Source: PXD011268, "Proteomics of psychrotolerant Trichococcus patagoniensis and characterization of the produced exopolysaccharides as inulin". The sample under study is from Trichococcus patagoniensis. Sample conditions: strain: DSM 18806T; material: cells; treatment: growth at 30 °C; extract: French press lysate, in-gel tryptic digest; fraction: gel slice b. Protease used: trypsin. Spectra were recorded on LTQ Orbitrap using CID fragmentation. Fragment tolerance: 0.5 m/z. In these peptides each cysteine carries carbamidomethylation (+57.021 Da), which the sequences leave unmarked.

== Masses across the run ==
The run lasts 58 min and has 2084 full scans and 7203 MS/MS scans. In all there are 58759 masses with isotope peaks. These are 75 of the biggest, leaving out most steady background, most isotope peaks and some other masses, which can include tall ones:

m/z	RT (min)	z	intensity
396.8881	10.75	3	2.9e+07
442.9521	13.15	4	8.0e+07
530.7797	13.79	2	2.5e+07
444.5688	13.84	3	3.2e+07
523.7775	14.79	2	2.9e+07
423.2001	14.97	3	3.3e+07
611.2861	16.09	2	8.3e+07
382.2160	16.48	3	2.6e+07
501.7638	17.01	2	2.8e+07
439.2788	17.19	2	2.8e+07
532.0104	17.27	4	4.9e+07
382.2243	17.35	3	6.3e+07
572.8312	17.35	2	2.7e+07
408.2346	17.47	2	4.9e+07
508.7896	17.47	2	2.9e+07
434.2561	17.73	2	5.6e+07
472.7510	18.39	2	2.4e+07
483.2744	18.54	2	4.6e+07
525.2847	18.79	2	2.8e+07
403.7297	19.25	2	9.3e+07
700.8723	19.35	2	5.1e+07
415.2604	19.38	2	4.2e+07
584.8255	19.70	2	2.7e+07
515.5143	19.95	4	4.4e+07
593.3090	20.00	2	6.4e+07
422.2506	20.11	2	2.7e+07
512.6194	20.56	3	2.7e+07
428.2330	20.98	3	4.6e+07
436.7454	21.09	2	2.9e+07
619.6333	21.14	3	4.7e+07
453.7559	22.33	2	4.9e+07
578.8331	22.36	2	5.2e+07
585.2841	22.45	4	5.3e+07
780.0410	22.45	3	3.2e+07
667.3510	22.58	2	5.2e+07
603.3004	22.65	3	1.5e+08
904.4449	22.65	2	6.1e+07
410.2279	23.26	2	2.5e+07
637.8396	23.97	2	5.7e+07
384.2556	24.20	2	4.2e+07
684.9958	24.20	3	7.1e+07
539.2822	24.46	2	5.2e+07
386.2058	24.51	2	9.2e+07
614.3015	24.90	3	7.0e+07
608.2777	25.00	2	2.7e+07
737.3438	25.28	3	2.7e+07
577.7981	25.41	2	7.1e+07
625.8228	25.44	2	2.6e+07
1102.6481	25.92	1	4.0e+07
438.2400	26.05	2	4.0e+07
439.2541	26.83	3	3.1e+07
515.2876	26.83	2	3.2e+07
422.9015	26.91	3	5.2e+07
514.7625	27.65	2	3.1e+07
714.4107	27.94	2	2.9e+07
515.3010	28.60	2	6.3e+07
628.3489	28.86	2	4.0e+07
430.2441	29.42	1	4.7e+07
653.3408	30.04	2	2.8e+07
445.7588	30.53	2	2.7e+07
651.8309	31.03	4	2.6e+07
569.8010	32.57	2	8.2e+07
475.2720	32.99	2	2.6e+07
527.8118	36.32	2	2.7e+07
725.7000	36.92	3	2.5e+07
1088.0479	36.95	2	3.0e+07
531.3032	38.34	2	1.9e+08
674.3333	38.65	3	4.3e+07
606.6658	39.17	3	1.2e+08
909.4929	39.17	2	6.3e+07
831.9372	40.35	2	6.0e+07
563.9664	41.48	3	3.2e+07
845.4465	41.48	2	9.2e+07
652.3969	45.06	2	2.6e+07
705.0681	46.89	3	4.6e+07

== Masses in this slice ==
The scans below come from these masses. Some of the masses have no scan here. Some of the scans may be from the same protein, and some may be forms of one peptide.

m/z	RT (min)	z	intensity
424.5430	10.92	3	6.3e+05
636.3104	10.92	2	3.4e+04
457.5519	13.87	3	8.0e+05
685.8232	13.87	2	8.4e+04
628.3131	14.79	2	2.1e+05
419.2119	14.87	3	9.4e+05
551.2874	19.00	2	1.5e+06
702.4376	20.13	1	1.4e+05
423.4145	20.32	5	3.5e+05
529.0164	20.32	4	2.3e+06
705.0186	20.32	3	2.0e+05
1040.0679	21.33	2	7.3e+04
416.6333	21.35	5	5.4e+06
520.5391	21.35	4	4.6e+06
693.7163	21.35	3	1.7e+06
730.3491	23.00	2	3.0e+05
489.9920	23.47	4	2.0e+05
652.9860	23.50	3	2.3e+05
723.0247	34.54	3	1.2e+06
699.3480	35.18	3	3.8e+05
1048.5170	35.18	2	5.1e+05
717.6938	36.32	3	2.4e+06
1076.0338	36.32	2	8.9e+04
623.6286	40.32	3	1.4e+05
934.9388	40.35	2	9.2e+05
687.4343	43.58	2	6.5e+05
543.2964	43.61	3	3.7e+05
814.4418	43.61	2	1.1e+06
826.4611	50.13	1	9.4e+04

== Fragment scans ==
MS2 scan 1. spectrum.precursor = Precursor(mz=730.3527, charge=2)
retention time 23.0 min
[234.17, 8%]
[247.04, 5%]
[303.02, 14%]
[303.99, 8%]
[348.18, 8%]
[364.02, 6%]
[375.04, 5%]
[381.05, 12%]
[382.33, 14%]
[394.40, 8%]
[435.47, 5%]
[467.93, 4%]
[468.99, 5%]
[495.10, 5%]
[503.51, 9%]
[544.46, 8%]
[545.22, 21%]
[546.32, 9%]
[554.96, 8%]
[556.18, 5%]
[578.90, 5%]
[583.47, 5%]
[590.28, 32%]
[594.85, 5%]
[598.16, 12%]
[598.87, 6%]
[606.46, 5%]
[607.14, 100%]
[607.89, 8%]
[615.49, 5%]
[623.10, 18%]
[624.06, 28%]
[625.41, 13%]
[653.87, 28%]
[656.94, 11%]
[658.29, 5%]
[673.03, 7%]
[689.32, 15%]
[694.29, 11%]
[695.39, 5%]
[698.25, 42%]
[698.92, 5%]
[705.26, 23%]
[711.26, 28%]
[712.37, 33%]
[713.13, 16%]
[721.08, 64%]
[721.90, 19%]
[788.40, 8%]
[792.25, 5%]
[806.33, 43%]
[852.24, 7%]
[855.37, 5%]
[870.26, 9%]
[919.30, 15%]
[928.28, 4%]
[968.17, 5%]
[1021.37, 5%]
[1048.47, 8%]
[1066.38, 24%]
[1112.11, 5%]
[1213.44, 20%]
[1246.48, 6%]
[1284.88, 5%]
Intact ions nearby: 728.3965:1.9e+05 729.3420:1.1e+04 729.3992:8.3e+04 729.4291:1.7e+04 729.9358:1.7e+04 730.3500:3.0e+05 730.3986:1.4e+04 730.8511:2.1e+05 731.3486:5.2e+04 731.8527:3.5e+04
Top candidate: FVM(ox)M(ox)LTDSQSIR, confident
Source protein: Lysine--tRNA ligase (lysS, A0A2T5IPC8)
Fragment ions: {"y10++": 607.14, "p-H2O++": 721.08, "y7+": 806.33, "y5+": 590.28, "y9+": 1066.38, "y6+": 705.26, "y10+": 1213.44, "y8+": 919.30, "y10-H2O++": 598.16, "y11++": 656.94, "b7+": 870.26, "y7-H2O+": 788.40, "y9-H2O+": 1048.47, "b7-H2O+": 852.24, "y3+": 375.04, "b2+": 247.04}

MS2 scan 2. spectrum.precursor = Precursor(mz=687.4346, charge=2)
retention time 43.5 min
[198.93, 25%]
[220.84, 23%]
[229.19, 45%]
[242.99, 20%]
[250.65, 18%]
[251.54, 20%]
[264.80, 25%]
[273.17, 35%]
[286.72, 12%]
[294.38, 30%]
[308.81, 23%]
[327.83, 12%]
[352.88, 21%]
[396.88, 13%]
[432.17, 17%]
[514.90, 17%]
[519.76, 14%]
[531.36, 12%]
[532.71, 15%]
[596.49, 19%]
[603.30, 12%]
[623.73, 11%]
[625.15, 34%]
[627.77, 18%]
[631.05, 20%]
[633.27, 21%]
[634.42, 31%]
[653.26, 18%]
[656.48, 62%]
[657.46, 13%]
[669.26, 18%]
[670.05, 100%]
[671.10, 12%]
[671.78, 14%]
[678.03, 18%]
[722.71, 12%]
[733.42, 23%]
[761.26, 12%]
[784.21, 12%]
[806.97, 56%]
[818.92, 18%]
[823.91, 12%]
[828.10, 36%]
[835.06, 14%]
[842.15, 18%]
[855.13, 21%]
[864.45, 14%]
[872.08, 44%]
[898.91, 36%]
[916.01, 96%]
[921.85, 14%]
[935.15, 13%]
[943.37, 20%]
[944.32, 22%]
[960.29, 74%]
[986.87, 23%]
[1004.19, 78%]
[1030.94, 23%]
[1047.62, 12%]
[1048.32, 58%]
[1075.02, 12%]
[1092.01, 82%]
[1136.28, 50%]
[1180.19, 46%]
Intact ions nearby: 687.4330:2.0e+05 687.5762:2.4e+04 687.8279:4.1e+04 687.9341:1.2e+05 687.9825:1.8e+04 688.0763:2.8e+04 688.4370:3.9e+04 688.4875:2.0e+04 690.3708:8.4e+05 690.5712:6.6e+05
Top candidate: no confident match

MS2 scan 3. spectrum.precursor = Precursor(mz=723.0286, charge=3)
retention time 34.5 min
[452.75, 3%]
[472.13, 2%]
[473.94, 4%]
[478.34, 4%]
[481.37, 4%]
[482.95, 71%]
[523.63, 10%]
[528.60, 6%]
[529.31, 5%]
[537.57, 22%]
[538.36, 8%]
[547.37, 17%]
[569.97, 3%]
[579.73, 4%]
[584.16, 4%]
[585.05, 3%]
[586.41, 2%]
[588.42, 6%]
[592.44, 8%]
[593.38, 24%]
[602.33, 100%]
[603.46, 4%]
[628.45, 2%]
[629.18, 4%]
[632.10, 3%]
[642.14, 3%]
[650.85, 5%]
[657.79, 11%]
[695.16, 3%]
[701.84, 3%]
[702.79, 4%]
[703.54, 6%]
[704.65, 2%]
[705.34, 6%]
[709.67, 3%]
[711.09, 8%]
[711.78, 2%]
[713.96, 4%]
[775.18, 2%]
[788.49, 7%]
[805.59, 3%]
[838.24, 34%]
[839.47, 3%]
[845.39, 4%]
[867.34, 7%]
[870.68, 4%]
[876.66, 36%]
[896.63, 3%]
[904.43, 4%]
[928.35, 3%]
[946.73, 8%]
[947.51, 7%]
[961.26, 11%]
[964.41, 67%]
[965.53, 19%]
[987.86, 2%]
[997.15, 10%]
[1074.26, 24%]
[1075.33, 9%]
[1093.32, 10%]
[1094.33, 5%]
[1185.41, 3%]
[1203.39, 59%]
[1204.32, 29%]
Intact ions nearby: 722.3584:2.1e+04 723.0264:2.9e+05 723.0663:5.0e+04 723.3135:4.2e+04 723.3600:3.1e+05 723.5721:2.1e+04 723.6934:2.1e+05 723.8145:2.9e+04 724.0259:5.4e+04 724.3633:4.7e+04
Top candidate: M(ox)QTLREEGIEPFQNGFVR, confident
Source protein: Lysine--tRNA ligase (lysS, A0A2T5IPC8)
Fragment ions: {"b10++": 602.33, "y8++": 482.95, "y8+": 964.41, "b10+": 1203.39, "b10+ isotope": 1204.32, "b10-H2O++": 593.38, "b9+": 1074.26, "b9++": 537.57, "y8+ isotope": 965.53, "y9++": 547.37, "b8+": 961.26, "y9+": 1093.32, "b17++": 997.15, "b9+ isotope": 1075.33, "y16++": 946.73, "y7+": 867.34, "y9+ isotope": 1094.33, "b11++": 650.85, "b14++": 845.39, "b5-NH3+": 629.18, "b6+": 775.18}

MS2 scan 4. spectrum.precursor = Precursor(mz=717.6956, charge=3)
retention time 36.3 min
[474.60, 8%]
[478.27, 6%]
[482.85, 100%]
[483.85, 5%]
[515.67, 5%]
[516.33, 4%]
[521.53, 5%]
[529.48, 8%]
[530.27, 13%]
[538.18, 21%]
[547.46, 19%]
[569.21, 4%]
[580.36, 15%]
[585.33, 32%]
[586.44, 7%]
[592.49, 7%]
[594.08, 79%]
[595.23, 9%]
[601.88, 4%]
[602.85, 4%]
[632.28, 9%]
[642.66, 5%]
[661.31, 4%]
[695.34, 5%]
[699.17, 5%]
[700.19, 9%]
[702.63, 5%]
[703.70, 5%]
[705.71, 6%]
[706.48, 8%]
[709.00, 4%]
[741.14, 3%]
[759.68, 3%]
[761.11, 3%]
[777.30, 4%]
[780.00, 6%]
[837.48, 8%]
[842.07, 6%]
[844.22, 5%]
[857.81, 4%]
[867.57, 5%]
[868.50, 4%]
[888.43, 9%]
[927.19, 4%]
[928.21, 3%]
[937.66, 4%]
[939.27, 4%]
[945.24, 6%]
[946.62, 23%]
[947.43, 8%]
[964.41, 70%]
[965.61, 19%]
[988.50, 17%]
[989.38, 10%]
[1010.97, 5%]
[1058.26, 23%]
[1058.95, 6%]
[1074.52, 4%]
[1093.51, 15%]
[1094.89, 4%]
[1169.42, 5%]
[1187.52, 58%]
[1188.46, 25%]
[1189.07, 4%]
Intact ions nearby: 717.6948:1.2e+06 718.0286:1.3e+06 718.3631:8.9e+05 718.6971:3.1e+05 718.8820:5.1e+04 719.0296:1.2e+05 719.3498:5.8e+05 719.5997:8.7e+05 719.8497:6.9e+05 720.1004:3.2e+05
Relative to scan 3, the neutral mass is about 16.00 Da lighter. The peaks in common include scan 3's y8+, y8++, y9+, y9++ and y16++. Moved by the same mass, divided by the ion's charge: that scan's b10+ to 1187.52, b10++ to 594.08, b14++ to 837.48.
Top candidate: MQTLREEGIEPFQNGFVR, confident
Source protein: Lysine--tRNA ligase (lysS, A0A2T5IPC8)
Fragment ions: {"y8++": 482.85, "b10++": 594.08, "y8+": 964.41, "b10+": 1187.52, "b10-H2O++": 585.33, "b10+ isotope": 1188.46, "y16++": 946.62, "y9++": 547.46, "y8+ isotope": 965.61, "y9+": 1093.51, "b9++": 530.27, "y11++": 632.28, "b7+": 888.43, "b14++": 837.48, "y4+": 478.27}

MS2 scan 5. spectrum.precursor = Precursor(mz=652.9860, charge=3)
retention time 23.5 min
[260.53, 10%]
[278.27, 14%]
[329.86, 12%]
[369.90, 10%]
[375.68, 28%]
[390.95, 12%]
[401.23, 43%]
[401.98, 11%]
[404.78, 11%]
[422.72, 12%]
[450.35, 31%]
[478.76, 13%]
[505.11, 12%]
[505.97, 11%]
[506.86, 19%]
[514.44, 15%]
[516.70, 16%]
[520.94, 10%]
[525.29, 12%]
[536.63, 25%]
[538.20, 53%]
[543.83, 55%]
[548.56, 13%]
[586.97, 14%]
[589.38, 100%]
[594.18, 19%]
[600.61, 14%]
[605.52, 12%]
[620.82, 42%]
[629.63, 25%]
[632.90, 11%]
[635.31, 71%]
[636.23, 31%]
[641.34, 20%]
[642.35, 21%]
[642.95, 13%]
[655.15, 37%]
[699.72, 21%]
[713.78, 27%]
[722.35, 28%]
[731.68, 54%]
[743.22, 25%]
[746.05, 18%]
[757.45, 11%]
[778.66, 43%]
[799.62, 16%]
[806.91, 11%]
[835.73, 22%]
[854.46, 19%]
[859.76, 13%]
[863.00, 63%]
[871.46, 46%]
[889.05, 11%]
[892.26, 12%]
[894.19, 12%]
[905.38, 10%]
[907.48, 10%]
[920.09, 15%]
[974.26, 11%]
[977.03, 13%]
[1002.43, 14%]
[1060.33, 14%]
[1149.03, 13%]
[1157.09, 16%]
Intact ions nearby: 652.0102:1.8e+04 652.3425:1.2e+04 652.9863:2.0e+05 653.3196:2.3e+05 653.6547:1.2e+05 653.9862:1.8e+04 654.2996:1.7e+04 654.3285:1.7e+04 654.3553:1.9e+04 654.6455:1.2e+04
Top candidate: SQEKHSEEMNDQLLIR, confident
Source protein: Lysine--tRNA ligase (lysS, A0A2T5IPC8)
Fragment ions: {"b9++": 543.83, "y13+++": 538.20, "y7+": 871.46, "y3+": 401.23, "b13++": 778.66, "b12++": 722.35, "y12++": 743.22, "b14++": 835.73, "y5+": 642.35, "y7-NH3+": 854.46, "y4+": 514.44, "b10++": 600.61, "y8+": 1002.43, "b15++": 892.26, "y13++": 806.91, "y6+": 757.45}

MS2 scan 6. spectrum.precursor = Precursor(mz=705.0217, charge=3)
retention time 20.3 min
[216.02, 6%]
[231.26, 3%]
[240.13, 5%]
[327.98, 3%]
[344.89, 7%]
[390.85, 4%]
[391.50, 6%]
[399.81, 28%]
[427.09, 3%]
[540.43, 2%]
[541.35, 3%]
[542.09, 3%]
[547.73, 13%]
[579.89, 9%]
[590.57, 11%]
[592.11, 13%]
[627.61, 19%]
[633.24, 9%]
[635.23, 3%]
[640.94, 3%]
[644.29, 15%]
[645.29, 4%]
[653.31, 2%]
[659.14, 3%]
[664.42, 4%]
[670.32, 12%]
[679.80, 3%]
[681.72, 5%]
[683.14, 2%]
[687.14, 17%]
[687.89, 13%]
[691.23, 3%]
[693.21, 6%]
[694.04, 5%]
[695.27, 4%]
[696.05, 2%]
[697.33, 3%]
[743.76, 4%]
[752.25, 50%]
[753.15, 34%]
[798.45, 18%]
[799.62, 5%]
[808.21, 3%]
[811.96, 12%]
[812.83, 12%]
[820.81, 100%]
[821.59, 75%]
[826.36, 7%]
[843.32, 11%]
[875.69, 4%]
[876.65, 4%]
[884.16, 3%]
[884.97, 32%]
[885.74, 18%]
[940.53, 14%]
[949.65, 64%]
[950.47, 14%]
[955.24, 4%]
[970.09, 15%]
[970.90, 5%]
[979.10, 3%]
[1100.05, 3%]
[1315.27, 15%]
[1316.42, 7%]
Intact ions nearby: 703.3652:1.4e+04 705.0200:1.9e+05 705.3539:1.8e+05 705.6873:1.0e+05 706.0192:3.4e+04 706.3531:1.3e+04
Against scan 5, the neutral mass is about 156.11 Da heavier. Shifted by that mass, divided by the ion's charge: scan 5's b15++ to 970.09 (b16++ here), y4+ to 670.32 (y5+ here), y5+ to 798.45 (y6+ here), y12++ to 820.81 (y13++ here), y13++ to 884.97 (y14++ here).
Top candidate: SQEKHSEEMNDQLLIRR, confident
Source protein: Lysine--tRNA ligase (lysS, A0A2T5IPC8)
Fragment ions: {"y13++": 820.81, "y15++": 949.65, "y12++": 752.25, "y14++": 884.97, "y6++": 399.81, "y6+": 798.45, "b11+": 1315.27, "b16++": 970.09, "y10++": 644.29, "y15-H2O++": 940.53, "y13+++": 547.73, "y13-H2O++": 811.96, "y5+": 670.32, "y14+++": 590.57, "y9++": 579.89, "y15+++": 633.24, "b11+ isotope": 1316.42, "b3+": 344.89, "b2+": 216.02, "y6+ isotope": 799.62, "b8+": 955.24, "b7-H2O+": 808.21, "b6+": 697.33, "b3-NH3+": 327.98, "y3-NH3+": 427.09, "y5-NH3+": 653.31}

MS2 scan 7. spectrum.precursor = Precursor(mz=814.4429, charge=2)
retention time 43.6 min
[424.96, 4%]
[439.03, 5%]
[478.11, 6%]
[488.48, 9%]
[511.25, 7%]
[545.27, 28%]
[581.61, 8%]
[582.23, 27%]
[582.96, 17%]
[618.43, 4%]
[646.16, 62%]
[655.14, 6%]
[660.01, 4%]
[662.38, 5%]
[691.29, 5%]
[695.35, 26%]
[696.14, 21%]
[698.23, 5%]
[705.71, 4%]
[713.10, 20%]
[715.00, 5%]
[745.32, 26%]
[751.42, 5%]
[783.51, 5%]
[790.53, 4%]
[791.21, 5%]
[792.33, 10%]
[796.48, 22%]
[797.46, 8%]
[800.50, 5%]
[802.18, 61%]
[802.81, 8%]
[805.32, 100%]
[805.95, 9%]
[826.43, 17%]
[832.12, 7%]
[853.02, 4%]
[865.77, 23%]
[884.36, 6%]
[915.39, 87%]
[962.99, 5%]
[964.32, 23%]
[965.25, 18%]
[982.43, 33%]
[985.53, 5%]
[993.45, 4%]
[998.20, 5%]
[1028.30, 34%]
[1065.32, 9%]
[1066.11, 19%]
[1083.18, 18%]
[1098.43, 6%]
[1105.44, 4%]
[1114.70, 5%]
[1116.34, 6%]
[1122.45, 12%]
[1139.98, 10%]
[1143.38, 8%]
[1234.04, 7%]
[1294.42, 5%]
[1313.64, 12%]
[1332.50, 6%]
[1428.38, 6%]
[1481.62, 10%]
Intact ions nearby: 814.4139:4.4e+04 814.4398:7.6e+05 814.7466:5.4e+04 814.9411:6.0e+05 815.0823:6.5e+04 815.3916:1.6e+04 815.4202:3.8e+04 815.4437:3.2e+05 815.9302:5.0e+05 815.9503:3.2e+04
Top candidate: QADLGDIIGVTGPIMK, confident
Source protein: Lysine--tRNA ligase (lysS, A0A2T5IPC8)
Fragment ions: {"p-H2O++": 805.32, "y9+": 915.39, "y6+": 646.16, "y8+": 802.18, "y10+": 1028.30, "b10+": 982.43, "y5+": 545.27, "b6-H2O+": 582.23, "y7+": 745.32, "b7-H2O+": 695.35, "b10-H2O+": 964.32, "b7+": 713.10, "b10-H2O+ isotope": 965.25, "b8+": 826.43, "b6-NH3+": 582.96, "y13+": 1313.64, "b12-H2O+": 1122.45, "b15+": 1481.62, "b11-H2O+": 1065.32, "y11+": 1143.38, "b14-H2O+": 1332.50, "y14++": 715.00}

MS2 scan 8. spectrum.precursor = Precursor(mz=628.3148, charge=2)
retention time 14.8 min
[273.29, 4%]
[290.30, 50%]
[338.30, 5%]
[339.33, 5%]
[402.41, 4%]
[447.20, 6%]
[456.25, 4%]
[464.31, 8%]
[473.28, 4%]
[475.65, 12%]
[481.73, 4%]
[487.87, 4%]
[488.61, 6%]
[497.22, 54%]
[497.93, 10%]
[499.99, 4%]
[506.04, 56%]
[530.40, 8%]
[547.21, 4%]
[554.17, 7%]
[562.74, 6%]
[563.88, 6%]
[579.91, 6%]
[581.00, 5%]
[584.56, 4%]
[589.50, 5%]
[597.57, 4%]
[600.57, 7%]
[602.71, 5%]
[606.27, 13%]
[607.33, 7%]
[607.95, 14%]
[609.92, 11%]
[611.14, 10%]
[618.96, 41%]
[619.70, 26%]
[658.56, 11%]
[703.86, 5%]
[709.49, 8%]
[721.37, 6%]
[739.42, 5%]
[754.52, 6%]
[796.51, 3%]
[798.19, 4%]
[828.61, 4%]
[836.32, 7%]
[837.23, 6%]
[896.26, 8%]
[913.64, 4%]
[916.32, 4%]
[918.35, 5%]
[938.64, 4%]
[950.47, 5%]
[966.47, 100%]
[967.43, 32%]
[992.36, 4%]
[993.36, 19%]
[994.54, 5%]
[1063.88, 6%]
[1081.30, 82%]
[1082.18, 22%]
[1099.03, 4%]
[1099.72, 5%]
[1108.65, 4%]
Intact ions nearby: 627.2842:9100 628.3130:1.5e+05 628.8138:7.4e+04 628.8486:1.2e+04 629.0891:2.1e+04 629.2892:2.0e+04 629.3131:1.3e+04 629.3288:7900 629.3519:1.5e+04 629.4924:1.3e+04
Top candidate: MNPPLRGAEDR, confident
Source protein: Dihydroorotase (pyrC, A0A2T5IL28)
Fragment ions: {"b9+": 966.47, "b10+": 1081.30, "y9++": 506.04, "y2+": 290.30, "p-H2O++": 618.96, "b9+ isotope": 967.43, "b10+ isotope": 1082.18, "b6+": 709.49, "y8+": 913.64, "y4-NH3+": 473.28, "y5+": 547.21}

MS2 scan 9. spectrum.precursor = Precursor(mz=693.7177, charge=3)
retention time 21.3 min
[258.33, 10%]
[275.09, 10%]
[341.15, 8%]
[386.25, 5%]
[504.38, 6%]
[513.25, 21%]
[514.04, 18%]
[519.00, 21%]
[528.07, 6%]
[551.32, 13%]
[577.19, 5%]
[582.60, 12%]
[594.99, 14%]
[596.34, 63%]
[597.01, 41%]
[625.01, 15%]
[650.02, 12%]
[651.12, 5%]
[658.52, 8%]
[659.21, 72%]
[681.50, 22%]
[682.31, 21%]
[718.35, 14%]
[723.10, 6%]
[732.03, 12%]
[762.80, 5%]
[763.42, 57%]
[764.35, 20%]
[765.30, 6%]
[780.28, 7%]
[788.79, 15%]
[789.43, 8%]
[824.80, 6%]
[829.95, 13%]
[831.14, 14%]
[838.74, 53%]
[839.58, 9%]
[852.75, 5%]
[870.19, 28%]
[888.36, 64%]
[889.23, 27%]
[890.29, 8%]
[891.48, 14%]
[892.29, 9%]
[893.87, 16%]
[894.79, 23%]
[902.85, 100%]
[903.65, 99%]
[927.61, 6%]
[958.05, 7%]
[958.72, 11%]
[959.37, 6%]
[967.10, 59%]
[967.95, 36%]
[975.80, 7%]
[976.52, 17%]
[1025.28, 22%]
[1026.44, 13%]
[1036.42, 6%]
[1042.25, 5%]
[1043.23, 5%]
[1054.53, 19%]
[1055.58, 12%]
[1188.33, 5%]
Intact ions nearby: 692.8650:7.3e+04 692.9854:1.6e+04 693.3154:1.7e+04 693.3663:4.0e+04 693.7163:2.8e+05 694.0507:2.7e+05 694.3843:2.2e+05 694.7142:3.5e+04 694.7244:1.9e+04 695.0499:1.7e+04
Top candidate: ALRPLPDKYHGLTNVEQK, confident
Source protein: Lysine--tRNA ligase (lysS, A0A2T5IPC8)
Fragment ions: {"b16++": 902.85, "y11++": 659.21, "y8+": 888.36, "b10++": 596.34, "b17++": 967.10, "b7+": 763.42, "b15++": 838.74, "y15++": 870.19, "y8+ isotope": 889.23, "y9+": 1025.28, "b12++": 681.50, "y9++": 513.25, "b9-H2O++": 519.00, "b7+ isotope": 764.35, "b9+": 1054.53, "b16-H2O++": 893.87, "b11++": 625.01, "b14++": 788.79, "y10++": 594.99, "y6+": 718.35, "y7+": 831.14, "b8+": 891.48, "y9+ isotope": 1026.44, "b5+": 551.32, "y11-H2O++": 650.02, "b13++": 732.03, "b9+ isotope": 1055.58, "y2+": 275.09, "b8+ isotope": 892.29, "b3+": 341.15, "b17-H2O++": 958.05, "b9++": 528.07, "b9-H2O+": 1036.42, "y3-H2O+": 386.25, "y10+": 1188.33}

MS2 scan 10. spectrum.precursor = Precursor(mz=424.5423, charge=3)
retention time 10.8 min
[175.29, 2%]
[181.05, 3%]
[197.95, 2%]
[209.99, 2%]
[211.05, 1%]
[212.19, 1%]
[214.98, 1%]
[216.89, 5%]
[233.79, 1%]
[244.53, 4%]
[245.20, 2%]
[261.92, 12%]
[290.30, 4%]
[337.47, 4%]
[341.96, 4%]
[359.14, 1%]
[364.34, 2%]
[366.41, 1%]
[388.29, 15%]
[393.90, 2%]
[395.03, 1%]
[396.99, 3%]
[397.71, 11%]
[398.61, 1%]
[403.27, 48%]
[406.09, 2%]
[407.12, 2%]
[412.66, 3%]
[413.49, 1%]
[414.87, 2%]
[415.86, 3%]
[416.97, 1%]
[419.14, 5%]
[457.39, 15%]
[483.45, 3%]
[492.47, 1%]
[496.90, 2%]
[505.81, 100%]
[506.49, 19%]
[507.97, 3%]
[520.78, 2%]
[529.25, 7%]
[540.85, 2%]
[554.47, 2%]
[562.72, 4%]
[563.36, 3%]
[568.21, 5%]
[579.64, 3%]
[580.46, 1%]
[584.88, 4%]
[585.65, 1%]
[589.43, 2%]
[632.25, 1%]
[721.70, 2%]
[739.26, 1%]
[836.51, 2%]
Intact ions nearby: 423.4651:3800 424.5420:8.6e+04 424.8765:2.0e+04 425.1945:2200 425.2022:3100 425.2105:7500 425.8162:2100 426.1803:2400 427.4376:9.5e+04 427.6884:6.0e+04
Top candidate: M(ox)NPPLRGAEDR, confident
Source protein: Dihydroorotase (pyrC, A0A2T5IL28)
Fragment ions: {"y9++": 505.81, "y8++": 457.39, "b2+": 261.92, "y3+": 419.14, "y10++": 562.72, "y2+": 290.30}

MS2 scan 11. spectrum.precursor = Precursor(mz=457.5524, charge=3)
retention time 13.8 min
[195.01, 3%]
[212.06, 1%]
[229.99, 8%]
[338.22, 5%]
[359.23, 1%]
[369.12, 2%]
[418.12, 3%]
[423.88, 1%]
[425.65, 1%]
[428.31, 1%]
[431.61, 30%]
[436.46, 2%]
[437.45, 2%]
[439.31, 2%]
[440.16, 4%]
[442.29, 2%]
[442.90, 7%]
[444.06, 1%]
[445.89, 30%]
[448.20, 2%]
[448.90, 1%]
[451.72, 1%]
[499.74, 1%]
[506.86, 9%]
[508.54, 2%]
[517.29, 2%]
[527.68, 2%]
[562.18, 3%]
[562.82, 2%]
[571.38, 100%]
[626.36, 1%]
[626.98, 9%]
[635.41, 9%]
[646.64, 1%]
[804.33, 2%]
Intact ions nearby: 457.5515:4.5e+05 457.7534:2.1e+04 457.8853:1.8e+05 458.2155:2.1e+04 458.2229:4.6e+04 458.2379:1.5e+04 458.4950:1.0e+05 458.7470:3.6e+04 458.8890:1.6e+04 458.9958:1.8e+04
Top candidate: TQEQFRNEYR, confident
Source protein: Chromosomal replication initiator protein DnaA (dnaA, A0A2T5IIL0)
Fragment ions: {"y8++": 571.38, "y7++": 506.86, "y9++": 635.41, "b2+": 229.99, "y6++": 442.90, "y2+": 338.22, "y8-H2O++": 562.18, "b8++": 517.29}

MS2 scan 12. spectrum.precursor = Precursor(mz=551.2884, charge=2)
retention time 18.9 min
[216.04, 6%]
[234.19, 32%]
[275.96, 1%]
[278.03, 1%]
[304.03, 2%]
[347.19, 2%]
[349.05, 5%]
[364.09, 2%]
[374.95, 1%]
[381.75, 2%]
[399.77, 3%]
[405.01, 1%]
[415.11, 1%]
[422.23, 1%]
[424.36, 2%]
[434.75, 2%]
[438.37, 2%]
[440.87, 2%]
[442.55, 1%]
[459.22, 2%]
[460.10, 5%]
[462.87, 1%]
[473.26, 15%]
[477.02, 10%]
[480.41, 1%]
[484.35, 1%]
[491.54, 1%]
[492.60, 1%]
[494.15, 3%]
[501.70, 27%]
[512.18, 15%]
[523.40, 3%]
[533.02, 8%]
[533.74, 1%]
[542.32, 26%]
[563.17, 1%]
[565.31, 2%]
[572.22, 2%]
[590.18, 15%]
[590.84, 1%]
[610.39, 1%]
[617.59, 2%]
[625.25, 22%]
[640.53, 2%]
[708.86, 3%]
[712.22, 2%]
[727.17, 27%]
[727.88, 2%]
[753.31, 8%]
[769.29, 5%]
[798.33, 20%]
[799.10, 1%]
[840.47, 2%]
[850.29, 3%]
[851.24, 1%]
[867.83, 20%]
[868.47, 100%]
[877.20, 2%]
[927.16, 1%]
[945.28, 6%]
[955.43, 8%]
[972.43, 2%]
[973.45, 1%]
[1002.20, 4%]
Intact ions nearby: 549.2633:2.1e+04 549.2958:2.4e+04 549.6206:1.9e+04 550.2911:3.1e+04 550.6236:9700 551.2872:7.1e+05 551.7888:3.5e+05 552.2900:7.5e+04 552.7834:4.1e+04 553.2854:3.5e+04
Top candidate: VGFAHLQDSK, confident
Source protein: Lysine--tRNA ligase (lysS, A0A2T5IPC8)
Fragment ions: {"b8+": 868.47, "y2+": 234.19, "y6+": 727.17, "y9++": 501.70, "p-H2O++": 542.32, "b6+": 625.25, "y7+": 798.33, "b5+": 512.18, "y8++": 473.26, "y5+": 590.18, "y4+": 477.02, "b9+": 955.43, "b7+": 753.31, "y8+": 945.28, "y2-H2O+": 216.04, "y4-NH3+": 460.10, "y3+": 349.05, "y7++": 399.77, "b8-H2O+": 850.29, "b5-H2O+": 494.15, "y4-H2O+": 459.22, "y6++": 364.09}

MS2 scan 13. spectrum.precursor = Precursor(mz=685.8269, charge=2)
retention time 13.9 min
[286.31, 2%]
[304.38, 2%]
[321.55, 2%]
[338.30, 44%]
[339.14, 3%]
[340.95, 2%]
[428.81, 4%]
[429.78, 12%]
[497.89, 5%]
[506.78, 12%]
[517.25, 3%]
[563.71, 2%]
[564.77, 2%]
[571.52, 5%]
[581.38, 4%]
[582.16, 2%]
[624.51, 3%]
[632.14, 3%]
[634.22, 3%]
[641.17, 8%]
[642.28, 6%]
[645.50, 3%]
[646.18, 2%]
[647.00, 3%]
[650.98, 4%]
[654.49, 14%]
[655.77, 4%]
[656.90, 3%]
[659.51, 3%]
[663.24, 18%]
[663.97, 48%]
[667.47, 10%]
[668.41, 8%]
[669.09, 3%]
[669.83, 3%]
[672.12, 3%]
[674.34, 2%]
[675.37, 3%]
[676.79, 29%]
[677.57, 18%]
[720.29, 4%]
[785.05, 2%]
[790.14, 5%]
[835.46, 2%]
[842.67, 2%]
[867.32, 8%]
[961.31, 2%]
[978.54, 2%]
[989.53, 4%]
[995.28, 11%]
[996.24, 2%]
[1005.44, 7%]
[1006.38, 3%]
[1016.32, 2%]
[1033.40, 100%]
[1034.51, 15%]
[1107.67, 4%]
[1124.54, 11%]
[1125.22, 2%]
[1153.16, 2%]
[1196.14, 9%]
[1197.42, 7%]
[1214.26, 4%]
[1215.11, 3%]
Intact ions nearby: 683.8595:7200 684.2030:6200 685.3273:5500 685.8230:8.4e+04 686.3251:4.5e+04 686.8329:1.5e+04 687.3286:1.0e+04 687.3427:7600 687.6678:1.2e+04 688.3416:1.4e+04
Top candidate: TQEQFRNEYR, confident
Source protein: Chromosomal replication initiator protein DnaA (dnaA, A0A2T5IIL0)
Fragment ions: {"b8+": 1033.40, "y2+": 338.30, "p-H2O++": 676.79, "b8+ isotope": 1034.51, "y7++": 506.78, "y7-NH3+": 995.28, "b9+": 1196.14, "y6-NH3+": 867.32, "b6+": 790.14, "y5-NH3+": 720.29, "b5+": 634.22, "b8-NH3+": 1016.32, "y7-NH3+ isotope": 996.24, "b3-H2O+": 340.95}

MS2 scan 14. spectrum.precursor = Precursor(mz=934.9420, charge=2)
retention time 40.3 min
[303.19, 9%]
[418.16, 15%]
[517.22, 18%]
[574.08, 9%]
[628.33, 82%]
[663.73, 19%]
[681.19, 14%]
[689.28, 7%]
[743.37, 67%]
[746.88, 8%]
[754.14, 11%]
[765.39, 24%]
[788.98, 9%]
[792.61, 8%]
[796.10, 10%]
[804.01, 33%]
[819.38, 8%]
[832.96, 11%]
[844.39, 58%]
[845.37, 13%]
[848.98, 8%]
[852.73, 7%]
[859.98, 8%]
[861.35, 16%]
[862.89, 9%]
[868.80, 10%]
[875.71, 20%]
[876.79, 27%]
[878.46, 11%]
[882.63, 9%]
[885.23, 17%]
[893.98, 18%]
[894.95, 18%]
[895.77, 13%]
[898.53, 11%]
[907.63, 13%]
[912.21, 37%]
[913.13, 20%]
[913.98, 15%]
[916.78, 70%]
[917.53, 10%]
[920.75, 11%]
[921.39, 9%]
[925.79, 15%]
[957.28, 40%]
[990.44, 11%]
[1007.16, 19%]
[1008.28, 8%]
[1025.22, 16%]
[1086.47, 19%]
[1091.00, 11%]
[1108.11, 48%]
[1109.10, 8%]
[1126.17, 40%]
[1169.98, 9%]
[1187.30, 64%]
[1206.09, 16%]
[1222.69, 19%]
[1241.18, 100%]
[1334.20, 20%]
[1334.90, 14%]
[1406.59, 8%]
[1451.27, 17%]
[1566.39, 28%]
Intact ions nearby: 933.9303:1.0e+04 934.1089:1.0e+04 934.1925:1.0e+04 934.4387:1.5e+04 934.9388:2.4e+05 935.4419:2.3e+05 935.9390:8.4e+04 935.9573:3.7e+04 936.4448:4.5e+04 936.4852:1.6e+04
Top candidate: EYGNAFTELTDPIDQR, confident
Source protein: Lysine--tRNA ligase (lysS, A0A2T5IPC8)
Fragment ions: {"b11+": 1241.18, "y5+": 628.33, "y6+": 743.37, "y10+": 1187.30, "y7+": 844.39, "b10+": 1126.17, "y8+": 957.28, "b8+": 912.21, "b14+": 1566.39, "b8+ isotope": 913.13, "b9-H2O+": 1007.16, "y9+": 1086.47, "b9+": 1025.22, "p-H2O++": 925.79, "y3+": 418.16, "y7+ isotope": 845.37, "y14++": 788.98, "y2+": 303.19, "b9-H2O+ isotope": 1008.28}

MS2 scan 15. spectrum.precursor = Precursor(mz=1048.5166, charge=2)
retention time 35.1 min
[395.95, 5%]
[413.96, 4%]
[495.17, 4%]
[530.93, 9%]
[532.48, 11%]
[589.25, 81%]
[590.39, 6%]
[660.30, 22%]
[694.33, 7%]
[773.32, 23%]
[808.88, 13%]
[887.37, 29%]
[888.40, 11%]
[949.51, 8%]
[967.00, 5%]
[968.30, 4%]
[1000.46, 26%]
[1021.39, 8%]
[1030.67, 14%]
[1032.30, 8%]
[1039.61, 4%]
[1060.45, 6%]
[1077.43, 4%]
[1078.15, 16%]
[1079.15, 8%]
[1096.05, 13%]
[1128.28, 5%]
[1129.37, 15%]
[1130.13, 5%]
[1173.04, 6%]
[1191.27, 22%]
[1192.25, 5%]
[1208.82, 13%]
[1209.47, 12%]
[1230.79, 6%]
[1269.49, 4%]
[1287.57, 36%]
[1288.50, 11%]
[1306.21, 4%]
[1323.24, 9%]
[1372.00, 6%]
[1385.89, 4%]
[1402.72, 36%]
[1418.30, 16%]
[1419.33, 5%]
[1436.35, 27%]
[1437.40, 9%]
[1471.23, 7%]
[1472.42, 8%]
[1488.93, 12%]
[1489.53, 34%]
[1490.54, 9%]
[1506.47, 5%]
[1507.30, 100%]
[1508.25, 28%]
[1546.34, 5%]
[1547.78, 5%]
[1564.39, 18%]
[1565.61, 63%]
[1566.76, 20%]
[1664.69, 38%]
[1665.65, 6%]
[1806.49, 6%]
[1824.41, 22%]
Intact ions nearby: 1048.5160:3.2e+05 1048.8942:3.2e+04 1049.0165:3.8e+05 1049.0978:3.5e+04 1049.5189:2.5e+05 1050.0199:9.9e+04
Top candidate: GSSTVVYDGTEINLAGPYPR, confident
Source protein: Lysine--tRNA ligase (lysS, A0A2T5IPC8)
Fragment ions: {"y5+": 589.25, "y14+": 1565.61, "y15+": 1664.69, "y12+": 1287.57, "y13+": 1402.72, "b15-H2O+": 1489.53, "y8+": 887.37, "b14+": 1436.35, "y9+": 1000.46, "y7+": 773.32, "b12-H2O+": 1191.27, "y6+": 660.30, "y14+ isotope": 1566.76, "b16+": 1564.39, "b11-H2O+": 1078.15, "y10+": 1129.37, "b12+": 1209.47, "y8+ isotope": 888.40, "y12+ isotope": 1288.50, "b13+": 1323.24, "b6+": 530.93, "b14+ isotope": 1437.40, "b11-H2O+ isotope": 1079.15, "b7+": 694.33, "y15+ isotope": 1665.65, "y5+ isotope": 590.39, "b12-H2O+ isotope": 1192.25, "b5-H2O+": 413.96, "p-H2O++": 1039.61, "y12-H2O+": 1269.49}

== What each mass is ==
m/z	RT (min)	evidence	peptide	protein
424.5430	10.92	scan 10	M(ox)NPPLRGAEDR	pyrC
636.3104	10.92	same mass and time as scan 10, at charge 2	M(ox)NPPLRGAEDR	pyrC
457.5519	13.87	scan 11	TQEQFRNEYR	dnaA
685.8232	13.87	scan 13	TQEQFRNEYR	dnaA
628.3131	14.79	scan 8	MNPPLRGAEDR	pyrC
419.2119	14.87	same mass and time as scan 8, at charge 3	MNPPLRGAEDR	pyrC
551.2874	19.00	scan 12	VGFAHLQDSK	lysS
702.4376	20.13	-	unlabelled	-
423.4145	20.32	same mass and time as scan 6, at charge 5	SQEKHSEEMNDQLLIRR	lysS
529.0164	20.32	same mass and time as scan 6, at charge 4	SQEKHSEEMNDQLLIRR	lysS
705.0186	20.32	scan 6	SQEKHSEEMNDQLLIRR	lysS
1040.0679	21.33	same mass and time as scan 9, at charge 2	ALRPLPDKYHGLTNVEQK	lysS
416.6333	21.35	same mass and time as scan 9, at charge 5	ALRPLPDKYHGLTNVEQK	lysS
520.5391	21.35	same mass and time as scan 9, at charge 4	ALRPLPDKYHGLTNVEQK	lysS
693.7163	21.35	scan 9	ALRPLPDKYHGLTNVEQK	lysS
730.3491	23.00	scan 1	FVM(ox)M(ox)LTDSQSIR	lysS
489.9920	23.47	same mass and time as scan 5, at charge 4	SQEKHSEEMNDQLLIR	lysS
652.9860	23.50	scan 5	SQEKHSEEMNDQLLIR	lysS
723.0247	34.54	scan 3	M(ox)QTLREEGIEPFQNGFVR	lysS
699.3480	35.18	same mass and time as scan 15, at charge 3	GSSTVVYDGTEINLAGPYPR	lysS
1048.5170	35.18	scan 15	GSSTVVYDGTEINLAGPYPR	lysS
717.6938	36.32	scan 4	MQTLREEGIEPFQNGFVR	lysS
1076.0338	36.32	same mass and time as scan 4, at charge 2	MQTLREEGIEPFQNGFVR	lysS
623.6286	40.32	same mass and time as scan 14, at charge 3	EYGNAFTELTDPIDQR	lysS
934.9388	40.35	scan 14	EYGNAFTELTDPIDQR	lysS
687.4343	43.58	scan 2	unlabelled	-
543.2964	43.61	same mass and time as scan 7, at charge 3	QADLGDIIGVTGPIMK	lysS
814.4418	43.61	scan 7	QADLGDIIGVTGPIMK	lysS
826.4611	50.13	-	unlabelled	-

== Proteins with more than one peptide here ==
- Scans 1, 3, 4, 5, 6, 7, 9, 12, 14 and 15: 9 peptides of Lysine--tRNA ligase (lysS, A0A2T5IPC8). These scans cover residues 2-18, 21-38, 80-89, 111-126, 145-162, 303-322, 417-432 and 477-488 of its 501 residues.